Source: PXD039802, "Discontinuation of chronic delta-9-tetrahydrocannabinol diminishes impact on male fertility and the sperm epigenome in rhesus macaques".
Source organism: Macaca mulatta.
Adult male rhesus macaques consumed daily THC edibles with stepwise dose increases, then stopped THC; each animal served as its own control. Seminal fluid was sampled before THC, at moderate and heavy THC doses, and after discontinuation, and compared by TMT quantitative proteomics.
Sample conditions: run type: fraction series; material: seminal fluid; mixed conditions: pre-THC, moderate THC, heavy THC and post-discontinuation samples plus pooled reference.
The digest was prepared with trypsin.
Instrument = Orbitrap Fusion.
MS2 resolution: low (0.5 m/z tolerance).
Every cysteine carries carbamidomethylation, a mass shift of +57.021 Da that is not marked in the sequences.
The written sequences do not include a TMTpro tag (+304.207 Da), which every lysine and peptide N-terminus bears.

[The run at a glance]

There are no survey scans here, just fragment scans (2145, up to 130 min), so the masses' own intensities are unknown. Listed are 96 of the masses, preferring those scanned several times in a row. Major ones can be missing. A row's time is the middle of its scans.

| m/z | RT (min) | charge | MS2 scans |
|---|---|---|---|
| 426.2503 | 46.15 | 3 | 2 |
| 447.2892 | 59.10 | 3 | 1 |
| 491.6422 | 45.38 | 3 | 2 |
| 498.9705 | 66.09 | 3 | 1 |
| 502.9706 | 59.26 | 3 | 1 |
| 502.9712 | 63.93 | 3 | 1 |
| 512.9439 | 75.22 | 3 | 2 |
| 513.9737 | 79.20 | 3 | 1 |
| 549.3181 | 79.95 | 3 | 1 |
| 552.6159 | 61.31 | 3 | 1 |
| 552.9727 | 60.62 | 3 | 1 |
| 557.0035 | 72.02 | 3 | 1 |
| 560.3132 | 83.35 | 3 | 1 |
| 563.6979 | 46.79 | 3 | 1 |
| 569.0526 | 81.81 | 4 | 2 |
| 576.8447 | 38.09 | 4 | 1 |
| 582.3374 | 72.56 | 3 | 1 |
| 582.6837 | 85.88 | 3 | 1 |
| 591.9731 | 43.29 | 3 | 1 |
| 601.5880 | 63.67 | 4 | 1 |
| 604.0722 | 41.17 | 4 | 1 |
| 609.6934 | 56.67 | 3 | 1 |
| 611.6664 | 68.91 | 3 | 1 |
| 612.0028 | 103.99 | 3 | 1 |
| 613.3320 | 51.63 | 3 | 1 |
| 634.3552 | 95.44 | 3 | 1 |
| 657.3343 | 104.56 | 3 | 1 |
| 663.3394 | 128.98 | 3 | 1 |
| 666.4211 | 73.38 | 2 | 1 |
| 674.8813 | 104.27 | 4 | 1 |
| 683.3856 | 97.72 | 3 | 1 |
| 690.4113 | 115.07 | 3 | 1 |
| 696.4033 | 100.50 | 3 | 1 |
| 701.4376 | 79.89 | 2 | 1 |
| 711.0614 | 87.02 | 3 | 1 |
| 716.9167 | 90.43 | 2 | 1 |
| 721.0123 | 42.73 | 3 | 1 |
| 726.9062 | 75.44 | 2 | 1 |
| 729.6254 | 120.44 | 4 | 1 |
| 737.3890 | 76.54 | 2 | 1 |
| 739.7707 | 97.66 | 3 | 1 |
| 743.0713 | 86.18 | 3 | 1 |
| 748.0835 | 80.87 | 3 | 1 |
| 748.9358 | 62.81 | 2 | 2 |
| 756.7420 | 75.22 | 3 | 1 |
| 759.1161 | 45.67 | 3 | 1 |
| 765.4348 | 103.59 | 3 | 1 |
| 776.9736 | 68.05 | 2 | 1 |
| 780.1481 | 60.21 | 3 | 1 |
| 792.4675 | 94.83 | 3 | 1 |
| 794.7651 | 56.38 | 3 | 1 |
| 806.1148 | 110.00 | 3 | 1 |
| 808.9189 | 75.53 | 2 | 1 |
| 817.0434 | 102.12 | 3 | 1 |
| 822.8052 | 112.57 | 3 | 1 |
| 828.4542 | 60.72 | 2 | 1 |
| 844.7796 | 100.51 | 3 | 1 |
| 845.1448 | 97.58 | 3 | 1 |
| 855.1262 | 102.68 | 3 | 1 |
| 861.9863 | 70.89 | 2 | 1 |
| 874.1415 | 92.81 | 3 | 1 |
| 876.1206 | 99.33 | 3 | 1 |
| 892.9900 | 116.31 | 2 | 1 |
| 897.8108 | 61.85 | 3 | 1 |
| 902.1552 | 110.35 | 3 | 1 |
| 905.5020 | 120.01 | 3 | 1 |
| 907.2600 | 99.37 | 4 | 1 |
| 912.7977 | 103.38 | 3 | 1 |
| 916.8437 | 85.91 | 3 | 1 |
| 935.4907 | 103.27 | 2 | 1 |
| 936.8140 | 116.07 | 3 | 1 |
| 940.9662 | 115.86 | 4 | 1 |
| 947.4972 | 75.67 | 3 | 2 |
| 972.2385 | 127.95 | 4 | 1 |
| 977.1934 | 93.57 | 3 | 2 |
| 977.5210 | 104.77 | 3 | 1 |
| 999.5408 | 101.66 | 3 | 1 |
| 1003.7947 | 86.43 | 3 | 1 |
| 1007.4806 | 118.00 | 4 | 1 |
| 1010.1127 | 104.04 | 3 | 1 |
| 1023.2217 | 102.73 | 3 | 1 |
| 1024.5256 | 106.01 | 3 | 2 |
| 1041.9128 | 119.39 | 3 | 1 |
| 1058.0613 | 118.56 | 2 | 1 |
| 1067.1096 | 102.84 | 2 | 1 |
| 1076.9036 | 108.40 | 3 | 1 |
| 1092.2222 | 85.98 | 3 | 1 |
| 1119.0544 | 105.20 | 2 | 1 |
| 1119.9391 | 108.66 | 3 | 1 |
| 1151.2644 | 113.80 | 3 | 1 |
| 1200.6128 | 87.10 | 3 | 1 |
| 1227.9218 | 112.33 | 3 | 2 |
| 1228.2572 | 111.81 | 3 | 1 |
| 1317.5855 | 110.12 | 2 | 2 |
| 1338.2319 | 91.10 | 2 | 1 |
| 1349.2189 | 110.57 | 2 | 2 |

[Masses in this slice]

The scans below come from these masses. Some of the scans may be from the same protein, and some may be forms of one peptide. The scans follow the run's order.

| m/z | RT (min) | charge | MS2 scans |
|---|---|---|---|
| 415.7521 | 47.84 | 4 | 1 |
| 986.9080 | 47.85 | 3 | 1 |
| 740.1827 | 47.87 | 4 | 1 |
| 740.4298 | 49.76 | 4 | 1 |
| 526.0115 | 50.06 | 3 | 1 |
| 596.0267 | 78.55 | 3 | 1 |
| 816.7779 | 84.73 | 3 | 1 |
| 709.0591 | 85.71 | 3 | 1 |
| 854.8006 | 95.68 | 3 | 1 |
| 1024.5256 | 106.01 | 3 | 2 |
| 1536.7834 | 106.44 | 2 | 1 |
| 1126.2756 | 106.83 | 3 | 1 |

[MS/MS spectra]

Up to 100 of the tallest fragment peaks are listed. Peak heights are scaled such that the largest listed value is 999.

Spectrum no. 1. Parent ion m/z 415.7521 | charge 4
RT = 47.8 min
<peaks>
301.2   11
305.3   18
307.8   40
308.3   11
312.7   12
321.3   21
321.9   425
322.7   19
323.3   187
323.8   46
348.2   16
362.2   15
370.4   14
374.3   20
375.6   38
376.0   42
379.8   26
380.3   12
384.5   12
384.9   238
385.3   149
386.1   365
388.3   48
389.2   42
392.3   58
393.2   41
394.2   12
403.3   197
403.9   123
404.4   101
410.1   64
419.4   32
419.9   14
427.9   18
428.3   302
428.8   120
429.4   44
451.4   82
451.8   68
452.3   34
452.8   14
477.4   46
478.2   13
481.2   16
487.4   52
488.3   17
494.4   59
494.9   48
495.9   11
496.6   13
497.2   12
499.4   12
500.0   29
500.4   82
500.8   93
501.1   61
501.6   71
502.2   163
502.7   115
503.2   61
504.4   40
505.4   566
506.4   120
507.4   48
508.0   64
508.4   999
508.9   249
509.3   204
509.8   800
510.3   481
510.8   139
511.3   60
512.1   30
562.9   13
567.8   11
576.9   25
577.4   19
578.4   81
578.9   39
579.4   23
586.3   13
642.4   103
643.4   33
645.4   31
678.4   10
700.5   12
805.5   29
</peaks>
Peptide call: SLHYPLHGK
Est. probability: 99%
Protein: Ig-like domain-containing protein (LOC717432, A0A5F8A179)
Ions assigned:
b3++	321.9
y3++	323.3
y4++	379.8
y7+++	386.1
b1	392.3
b4++	403.3
y5++	428.3
y1	451.4
a2	477.4
b2-H2O	487.4
b2-H2O isotope	488.3
b2	505.4
b2 isotope	506.4
y2	508.4
y6++	509.8
y7++	578.4
b3	642.4
b3 isotope	643.4
y3	645.4
b4	805.5

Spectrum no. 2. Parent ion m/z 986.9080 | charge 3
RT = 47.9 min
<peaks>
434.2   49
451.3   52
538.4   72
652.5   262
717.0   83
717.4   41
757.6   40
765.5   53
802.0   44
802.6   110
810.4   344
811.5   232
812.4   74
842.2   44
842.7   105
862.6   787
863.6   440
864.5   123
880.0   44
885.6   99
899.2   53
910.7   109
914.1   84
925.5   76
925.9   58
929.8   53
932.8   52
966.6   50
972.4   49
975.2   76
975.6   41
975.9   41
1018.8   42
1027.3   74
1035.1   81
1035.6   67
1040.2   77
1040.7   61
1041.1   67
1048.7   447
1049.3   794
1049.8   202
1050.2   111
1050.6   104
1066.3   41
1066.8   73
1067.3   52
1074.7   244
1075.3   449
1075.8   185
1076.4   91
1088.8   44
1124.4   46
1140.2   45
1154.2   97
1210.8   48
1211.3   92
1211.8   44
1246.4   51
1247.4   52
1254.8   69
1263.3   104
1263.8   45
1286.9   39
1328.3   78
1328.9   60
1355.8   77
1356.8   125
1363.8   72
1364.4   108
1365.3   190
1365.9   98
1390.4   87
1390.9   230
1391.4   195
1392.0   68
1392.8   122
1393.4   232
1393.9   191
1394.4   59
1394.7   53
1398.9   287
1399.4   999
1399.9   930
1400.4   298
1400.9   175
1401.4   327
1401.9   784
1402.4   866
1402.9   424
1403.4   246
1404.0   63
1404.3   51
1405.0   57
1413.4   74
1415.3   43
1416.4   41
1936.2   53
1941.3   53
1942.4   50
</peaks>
Peptide call: ECTDLKGNKHPINSK via the M+1 peak
Est. probability: 30%
Next best: ECTDLKGN(deam)KHPINSK (20%)
Protein: Beta-microseminoprotein (MSMB, P25142), if the peptide is right
Ions assigned, assuming the first:
b1	434.2
y1	451.3
y2	538.4
y3	652.5
y4	765.5
y9++	802.0
b4	810.4
b4 isotope	811.5
y5	862.6
y5 isotope	863.6
b10++	1048.7
y11++	1074.7
b13++	1210.8
b6	1355.8

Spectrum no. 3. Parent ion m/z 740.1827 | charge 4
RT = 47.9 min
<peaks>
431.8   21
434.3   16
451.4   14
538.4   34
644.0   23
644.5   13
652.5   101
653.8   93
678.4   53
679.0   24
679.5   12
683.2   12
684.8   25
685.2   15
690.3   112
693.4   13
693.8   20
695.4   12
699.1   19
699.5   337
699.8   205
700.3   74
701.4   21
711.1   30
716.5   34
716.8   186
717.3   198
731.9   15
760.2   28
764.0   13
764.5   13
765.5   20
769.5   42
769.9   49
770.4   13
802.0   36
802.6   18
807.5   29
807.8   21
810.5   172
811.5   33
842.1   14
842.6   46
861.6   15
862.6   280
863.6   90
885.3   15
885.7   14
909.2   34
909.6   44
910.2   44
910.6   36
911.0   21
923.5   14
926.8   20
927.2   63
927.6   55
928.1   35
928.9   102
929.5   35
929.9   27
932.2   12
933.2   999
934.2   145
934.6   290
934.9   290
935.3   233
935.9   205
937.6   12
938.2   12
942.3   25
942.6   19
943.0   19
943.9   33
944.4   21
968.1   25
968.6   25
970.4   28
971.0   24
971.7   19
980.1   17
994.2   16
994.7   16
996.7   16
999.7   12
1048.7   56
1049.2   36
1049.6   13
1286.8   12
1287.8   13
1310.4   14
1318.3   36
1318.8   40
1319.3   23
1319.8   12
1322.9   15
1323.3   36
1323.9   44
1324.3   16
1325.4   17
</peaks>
Peptide call: ECTDLKGNKHPINSK
Est. probability: 99%
Protein: Beta-microseminoprotein (MSMB, P25142)
Ions assigned:
y2	538.4
y3	652.5
b9+++	653.8
b10+++	699.5
y7++	716.5
b4	810.5
b4 isotope	811.5
y5	862.6
y5 isotope	863.6
b10++	1048.7

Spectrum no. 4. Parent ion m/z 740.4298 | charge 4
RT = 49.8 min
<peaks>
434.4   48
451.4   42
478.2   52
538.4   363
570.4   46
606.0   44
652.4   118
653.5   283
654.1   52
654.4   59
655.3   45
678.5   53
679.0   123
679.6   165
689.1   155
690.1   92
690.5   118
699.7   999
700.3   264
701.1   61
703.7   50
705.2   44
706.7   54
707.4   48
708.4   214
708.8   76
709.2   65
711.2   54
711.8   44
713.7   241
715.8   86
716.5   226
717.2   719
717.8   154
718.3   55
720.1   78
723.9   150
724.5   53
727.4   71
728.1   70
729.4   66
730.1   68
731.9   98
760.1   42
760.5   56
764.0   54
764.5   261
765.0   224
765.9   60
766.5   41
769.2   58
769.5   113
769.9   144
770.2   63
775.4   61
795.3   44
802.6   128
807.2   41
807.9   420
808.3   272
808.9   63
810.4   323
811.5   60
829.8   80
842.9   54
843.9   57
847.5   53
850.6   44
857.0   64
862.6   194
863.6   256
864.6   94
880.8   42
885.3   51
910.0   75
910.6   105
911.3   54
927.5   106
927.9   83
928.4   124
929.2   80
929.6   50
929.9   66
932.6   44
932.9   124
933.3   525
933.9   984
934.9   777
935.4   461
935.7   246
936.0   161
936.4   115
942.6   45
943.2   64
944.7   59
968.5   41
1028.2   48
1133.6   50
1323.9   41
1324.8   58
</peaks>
Peptide call: ECTDLKGNKHPIN(deam)SK
Est. probability: 45%
Next best: ECTDLKGN(deam)KHPINSK (45%)
Protein: Beta-microseminoprotein (MSMB, P25142)
Ions assigned, assuming the first:
y1	451.4
y2	538.4
y3	653.5
y10+++	679.6
b10+++	699.7
y7++	717.2
y4	766.5
b12+++	769.9
y9++	802.6
b13+++	807.9
b4	810.4
b4 isotope	811.5
y5	863.6
y5 isotope	864.6

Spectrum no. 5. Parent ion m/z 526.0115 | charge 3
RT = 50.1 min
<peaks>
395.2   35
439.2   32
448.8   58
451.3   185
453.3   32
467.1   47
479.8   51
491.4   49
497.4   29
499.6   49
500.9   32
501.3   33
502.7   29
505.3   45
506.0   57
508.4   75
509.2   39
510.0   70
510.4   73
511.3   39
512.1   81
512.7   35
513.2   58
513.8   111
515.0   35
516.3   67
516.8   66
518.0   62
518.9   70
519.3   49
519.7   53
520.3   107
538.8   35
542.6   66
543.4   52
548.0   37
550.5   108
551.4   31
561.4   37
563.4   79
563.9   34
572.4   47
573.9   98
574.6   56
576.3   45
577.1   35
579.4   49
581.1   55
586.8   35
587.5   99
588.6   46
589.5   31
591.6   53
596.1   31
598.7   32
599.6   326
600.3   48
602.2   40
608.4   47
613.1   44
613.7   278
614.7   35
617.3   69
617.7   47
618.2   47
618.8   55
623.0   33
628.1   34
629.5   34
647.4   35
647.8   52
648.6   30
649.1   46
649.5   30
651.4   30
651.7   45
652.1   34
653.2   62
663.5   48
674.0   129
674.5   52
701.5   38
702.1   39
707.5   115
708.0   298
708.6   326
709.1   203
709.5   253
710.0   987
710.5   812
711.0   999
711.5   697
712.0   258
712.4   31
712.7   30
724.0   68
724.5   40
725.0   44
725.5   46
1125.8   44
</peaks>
Peptide call: VRPQQLVK
Est. probability: 40%
Protein: Inter-alpha-trypsin inhibitor heavy chain 4 (ITIH4, F7GAG4), if the peptide is right
Ions assigned:
y1	451.3
b6++	513.8
precursor-H2O+++	520.3
y2	550.5
y2 isotope	551.4
y3	663.5
b7	1125.8

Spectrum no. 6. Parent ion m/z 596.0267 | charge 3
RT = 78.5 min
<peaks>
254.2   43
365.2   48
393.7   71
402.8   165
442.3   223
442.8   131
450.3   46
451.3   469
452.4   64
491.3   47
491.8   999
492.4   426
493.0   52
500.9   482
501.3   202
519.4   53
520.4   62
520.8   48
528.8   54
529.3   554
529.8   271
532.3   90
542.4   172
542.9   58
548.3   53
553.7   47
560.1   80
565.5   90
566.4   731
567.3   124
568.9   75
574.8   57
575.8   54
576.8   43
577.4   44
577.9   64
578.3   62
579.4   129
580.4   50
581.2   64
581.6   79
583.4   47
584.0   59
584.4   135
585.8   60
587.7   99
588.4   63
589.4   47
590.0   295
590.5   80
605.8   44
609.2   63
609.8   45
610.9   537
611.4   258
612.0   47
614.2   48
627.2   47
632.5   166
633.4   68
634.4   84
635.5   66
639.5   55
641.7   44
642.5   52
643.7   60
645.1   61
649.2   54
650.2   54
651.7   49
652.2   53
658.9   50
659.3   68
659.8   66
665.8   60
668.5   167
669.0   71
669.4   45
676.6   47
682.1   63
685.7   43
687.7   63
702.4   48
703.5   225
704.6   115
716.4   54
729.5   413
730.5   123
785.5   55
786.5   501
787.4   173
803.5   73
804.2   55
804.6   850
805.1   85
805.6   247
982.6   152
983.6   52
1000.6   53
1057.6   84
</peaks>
Peptide call: TLIATPVGYDK
Est. probability: 99%
Protein: Beta-microseminoprotein (MSMB, P25142)
Ions assigned:
b5++	402.8
y1	451.3
y1 isotope	452.4
y6++	491.8
b7++	500.9
b2	519.4
b8++	529.3
y7++	542.4
y2	566.4
y2 isotope	567.3
y8++	577.9
precursor-H2O+++	590.5
b9++	610.9
b3	632.5
b3 isotope	633.4
y9++	634.4
b10++	668.5
b4	703.5
b4 isotope	704.6
y3	729.5
y3 isotope	730.5
y4	786.5
y4 isotope	787.4
b5	804.6
y6	982.6
y6 isotope	983.6
b7	1000.6
b8	1057.6

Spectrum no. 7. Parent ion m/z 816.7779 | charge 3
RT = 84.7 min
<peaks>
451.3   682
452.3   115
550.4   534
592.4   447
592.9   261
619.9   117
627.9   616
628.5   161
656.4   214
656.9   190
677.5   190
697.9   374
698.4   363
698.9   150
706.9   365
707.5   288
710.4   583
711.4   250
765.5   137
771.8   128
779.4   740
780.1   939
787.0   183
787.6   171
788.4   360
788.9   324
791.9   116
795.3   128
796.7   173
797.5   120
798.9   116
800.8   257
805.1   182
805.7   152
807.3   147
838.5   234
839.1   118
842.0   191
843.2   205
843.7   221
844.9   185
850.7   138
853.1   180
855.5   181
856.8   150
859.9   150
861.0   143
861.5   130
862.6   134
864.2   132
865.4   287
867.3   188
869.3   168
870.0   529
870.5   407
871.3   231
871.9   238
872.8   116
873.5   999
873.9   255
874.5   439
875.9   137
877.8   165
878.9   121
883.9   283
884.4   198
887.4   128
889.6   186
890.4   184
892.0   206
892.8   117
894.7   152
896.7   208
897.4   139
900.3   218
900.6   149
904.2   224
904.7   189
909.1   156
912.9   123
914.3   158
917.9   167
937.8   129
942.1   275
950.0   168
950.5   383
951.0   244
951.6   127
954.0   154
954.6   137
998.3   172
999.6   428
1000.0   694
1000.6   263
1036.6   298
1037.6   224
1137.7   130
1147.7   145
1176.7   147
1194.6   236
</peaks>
Peptide call: IHEISLADAGTYYCVK
Est. probability: 99%
Protein: Ig-like domain-containing protein (LOC717432, A0A5F8A179)
Ions assigned:
y1	451.3
y1 isotope	452.3
y2	550.4
b8++	592.4
b9++	627.9
a3 or b10++	656.4
b11-H2O++	697.9
b11++	706.9
y3	710.4
y3 isotope	711.4
b4-H2O or b12-H2O++	779.4
b12++	788.4
y4-H2O	855.5
b13++	870.0
y4	873.5
b5	884.4
b14++	950.0
b15++	999.6
y5	1036.6
y5 isotope	1037.6
y6	1137.7
y7	1194.6

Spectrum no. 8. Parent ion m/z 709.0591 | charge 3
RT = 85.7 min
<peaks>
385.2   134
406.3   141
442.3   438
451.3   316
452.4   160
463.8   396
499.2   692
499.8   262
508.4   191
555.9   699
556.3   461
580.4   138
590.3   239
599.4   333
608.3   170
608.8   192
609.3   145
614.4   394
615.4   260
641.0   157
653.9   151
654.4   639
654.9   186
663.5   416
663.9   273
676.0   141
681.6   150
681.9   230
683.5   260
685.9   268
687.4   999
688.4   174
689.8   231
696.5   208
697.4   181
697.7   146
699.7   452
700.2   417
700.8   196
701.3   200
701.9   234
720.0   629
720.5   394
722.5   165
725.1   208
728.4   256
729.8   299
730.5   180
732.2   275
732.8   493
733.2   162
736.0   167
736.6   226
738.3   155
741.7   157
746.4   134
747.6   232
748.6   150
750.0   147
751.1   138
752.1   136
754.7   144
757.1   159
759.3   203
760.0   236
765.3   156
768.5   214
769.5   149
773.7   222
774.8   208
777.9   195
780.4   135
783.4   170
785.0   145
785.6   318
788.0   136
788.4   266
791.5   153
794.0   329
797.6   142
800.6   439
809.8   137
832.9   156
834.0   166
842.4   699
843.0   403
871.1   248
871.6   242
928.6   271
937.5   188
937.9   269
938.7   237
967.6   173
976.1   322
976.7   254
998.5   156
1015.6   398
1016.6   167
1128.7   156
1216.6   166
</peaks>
Peptide call: HLQQDALSQLMNGPIR
Est. probability: 99%
Protein: Carboxypeptidase (SCPEP1, H9ZBZ0)
Ions assigned:
y3	385.2
b4++	406.3
y4 or b1	442.3
b5++	463.8
y9++	508.4
y5	556.3
b8++	599.4
b9-H2O++	654.4
b9++	663.5
b3	683.5
y6	687.4
y6 isotope	688.4
b10++	720.0
b11++	785.6
y7	800.6
y15++ or b12++	842.4
b13++	871.1
y8	928.6
b15++	976.1
y9	1015.6
y9 isotope	1016.6
y10	1128.7

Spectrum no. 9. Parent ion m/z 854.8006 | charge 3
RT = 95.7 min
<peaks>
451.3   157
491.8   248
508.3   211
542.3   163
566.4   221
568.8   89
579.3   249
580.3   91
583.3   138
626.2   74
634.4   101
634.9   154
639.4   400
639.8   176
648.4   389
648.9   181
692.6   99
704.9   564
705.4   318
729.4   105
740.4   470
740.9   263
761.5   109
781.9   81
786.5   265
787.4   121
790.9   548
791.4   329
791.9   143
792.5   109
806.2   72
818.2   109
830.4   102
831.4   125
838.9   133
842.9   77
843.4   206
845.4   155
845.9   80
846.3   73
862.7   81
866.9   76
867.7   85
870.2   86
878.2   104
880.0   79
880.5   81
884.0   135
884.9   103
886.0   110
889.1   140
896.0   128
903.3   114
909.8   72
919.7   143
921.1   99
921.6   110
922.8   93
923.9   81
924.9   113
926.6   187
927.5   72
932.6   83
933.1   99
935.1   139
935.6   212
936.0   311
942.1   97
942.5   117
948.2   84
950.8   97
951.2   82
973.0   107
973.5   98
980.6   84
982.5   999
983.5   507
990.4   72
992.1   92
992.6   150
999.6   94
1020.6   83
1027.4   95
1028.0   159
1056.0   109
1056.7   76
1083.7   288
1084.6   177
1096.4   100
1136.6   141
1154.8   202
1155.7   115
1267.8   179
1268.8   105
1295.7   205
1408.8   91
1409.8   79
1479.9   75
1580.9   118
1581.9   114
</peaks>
Relative to scan 6, the neutral mass is about 776.32 Da heavier. Shared peaks include that scan's y1, y2, y3, y4, y6 and y9++. Moved by the same mass, divided by the ion's charge: that scan's b2 to 1295.7 (b8 here), b3 to 1408.8 (b9 here), b4 to 1479.9 (b10 here), b5 to 1580.9 (b11 here), b5++ to 790.9 (b11++ here).
Peptide call: TEIICCTLIATPVGYDK
Est. probability: 99%
Protein: Beta-microseminoprotein (MSMB, P25142)
Ions assigned:
y1	451.3
y2	566.4
y9++	634.4
b8-H2O++	639.4
b3 or b8++	648.4
b9++	704.9
y3	729.4
b10++	740.4
b4	761.5
y4	786.5
y4 isotope	787.4
b11++	790.9
b13-H2O++	880.0
b13++	889.1
b5	921.6
y6	982.5
y6 isotope	983.5
b16++	1056.7
y7	1083.7
y7 isotope	1084.6
y8	1154.8
y8 isotope	1155.7
y9	1267.8
y9 isotope	1268.8
b8	1295.7
b9	1408.8
b9 isotope	1409.8
b10	1479.9
b11	1580.9
b11 isotope	1581.9

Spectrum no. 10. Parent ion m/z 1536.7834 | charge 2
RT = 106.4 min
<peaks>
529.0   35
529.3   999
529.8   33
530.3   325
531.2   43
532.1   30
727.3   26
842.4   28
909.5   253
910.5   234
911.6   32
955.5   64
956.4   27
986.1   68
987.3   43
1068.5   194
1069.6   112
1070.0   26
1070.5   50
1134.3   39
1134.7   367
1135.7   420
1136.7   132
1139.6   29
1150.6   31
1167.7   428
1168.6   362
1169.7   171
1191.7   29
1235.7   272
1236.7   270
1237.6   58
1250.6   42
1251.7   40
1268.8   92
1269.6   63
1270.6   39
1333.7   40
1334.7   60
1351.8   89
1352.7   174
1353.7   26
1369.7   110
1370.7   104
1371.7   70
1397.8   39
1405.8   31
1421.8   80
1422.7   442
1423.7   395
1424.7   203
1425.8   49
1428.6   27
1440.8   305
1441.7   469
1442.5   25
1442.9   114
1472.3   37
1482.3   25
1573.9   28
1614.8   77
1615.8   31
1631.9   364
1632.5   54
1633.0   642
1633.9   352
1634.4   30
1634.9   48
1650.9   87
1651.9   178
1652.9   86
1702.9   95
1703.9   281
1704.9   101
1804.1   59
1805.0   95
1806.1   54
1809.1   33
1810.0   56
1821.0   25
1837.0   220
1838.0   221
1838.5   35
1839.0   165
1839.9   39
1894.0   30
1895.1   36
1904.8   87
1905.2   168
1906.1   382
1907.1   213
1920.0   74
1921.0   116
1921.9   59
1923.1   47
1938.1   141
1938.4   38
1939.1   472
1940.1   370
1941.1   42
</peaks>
Peptide call: DFCN(deam)NLVTTAPLWTPQPPADPGSLR
Est. probability: 25%
Next best: DFCNNLVTTAPLWTPQ(deam)PPADPGSLR (15%); DFCNNLVTTAPLWTPQPPADPGSLR via the M+1 peak (5%); DFCNN(deam)LVTTAPLWTPQPPADPGSLR (5%)
Protein: CD177 molecule (CD177, F7H098), if the peptide is right
Ions assigned, assuming the first:
y5	529.3
b3	727.3
b4	842.4
y9	909.5
b6	1069.6
y11	1134.7
b7-H2O	1150.6
y12	1235.7
b9-H2O	1352.7
b9	1370.7
b9 isotope	1371.7
y13	1421.8
b10	1441.7
y15-NH3	1614.8
y15-NH3 isotope	1615.8
y15	1631.9
b12	1651.9
b12 isotope	1652.9
y16	1702.9
y17	1804.1
a13	1810.0
b13-NH3	1821.0
b13	1838.0
y18	1905.2
b14-H2O	1921.0
b14	1939.1
b14 isotope	1940.1

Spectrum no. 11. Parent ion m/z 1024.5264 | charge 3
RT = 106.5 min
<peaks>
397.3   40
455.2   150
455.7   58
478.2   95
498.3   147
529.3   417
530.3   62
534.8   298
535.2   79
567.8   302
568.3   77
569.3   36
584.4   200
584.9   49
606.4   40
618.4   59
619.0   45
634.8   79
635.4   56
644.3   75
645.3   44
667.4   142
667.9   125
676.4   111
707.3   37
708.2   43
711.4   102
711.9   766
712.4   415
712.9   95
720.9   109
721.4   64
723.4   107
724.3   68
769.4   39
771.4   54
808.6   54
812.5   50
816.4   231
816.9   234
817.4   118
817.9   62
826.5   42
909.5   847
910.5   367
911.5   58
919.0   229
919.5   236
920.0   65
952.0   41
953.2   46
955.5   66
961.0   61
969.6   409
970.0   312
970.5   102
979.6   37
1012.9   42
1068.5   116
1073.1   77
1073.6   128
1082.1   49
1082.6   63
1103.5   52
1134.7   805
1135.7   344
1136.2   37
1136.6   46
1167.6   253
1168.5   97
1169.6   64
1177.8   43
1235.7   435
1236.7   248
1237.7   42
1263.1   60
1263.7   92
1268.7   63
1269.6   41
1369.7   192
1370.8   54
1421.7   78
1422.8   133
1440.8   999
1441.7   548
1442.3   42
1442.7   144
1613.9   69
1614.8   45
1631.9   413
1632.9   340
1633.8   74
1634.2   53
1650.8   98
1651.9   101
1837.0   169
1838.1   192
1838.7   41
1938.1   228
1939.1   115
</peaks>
Peptide call: DFCNNLVTTAPLWTPQPPADPGSLR
Est. probability: 99%
Protein: CD177 molecule (CD177, F7H098)
Ions assigned:
y9++	455.2
y5	529.3
y5 isotope	530.3
y11++	567.8
b7++	584.4
y12++	618.4
y6	644.3
y13++	711.9
b10++	720.9
y8	812.5
y15++	816.4
y9	909.5
y9 isotope	910.5
b13++	919.0
y18++	953.2
b5	955.5
b14++	969.6
b6	1068.5
b16-H2O++	1073.1
b16++	1082.1
y11	1134.7
y11 isotope	1135.7
b7	1167.6
b7 isotope	1168.5
y12	1235.7
y12 isotope	1236.7
b8	1268.7
b8 isotope	1269.6
b9	1369.7
b9 isotope	1370.8
y13	1421.7
b10-H2O	1422.8
b10	1440.8
b10 isotope	1441.7
y15-H2O	1613.9
y15-H2O isotope	1614.8
y15	1631.9
y15 isotope	1632.9
b12	1650.8
b12 isotope	1651.9
b13	1837.0
b13 isotope	1838.1
b14	1938.1
b14 isotope	1939.1

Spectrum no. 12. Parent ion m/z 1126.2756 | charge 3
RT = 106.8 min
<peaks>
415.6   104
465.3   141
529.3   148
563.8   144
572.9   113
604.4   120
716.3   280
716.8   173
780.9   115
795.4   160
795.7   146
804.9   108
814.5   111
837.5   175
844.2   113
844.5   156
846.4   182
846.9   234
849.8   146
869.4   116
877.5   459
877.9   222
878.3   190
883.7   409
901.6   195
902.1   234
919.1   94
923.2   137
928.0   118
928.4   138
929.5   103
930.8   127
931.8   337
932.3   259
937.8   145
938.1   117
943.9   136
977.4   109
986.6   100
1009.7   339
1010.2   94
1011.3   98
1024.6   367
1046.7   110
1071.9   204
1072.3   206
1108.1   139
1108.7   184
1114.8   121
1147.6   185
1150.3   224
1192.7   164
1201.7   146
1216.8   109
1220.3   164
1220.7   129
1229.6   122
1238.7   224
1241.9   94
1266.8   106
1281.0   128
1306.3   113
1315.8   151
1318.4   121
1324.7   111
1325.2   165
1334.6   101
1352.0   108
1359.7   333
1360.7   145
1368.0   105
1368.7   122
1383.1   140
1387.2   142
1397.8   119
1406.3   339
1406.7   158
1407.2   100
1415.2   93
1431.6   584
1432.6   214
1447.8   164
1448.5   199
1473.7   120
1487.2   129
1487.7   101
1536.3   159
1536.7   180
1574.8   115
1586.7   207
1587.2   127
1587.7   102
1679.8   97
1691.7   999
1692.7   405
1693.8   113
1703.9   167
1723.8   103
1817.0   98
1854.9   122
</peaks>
Peptide call: VVTPLSPPTNLHLETNPDTGVLTVSWER
Est. probability: 90%
Protein: Fibronectin (FN1, G7N8U7)
Ions assigned:
b3	604.4
b5	814.5
b13++	837.5
b6	901.6
b14++	902.1
y17++	977.4
b16++	1009.7
y9	1046.7
y10	1147.6
y22++	1238.7
y12	1359.7
y12 isotope	1360.7
y25++	1387.2
y13	1473.7
y27++	1487.2
y14	1574.8
y15	1703.9
y16	1817.0

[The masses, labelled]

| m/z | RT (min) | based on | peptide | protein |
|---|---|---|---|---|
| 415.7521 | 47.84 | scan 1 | SLHYPLHGK | Ig-like domain-containing protein (A0A5F8A179) |
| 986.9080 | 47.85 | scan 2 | ECTDLKGNKHPINSK via the M+1 peak (only a guess) | MSMB, if the peptide is right |
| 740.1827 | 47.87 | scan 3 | ECTDLKGNKHPINSK | MSMB |
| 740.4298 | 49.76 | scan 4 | ECTDLKGNKHPIN(deam)SK (site uncertain) | MSMB |
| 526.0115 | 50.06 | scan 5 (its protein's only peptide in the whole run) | VRPQQLVK (only a guess) | ITIH4, if the peptide is right (rests on one peptide) |
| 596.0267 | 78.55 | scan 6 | TLIATPVGYDK | MSMB |
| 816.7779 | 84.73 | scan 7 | IHEISLADAGTYYCVK | Ig-like domain-containing protein (A0A5F8A179) |
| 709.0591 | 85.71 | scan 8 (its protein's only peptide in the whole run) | HLQQDALSQLMNGPIR | SCPEP1 (rests on one peptide) |
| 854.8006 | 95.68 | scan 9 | TEIICCTLIATPVGYDK | MSMB |
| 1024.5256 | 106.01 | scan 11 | DFCNNLVTTAPLWTPQPPADPGSLR | CD177 |
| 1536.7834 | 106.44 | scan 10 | DFCN(deam)NLVTTAPLWTPQPPADPGSLR (only a guess) | CD177, if the peptide is right |
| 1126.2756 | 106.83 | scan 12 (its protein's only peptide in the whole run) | VVTPLSPPTNLHLETNPDTGVLTVSWER | FN1 (rests on one peptide) |

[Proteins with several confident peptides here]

- Scans 1 and 7: 2 peptides of Ig-like domain-containing protein (LOC717432, A0A5F8A179). These scans cover residues 220-235 and 345-353 of its 467 residues.
- Scans 3, 4, 6 and 9: 3 peptides of Beta-microseminoprotein (MSMB, P25142). These scans cover residues 37-51 and 65-81 of its 114 residues. Scan 2 may belong here too.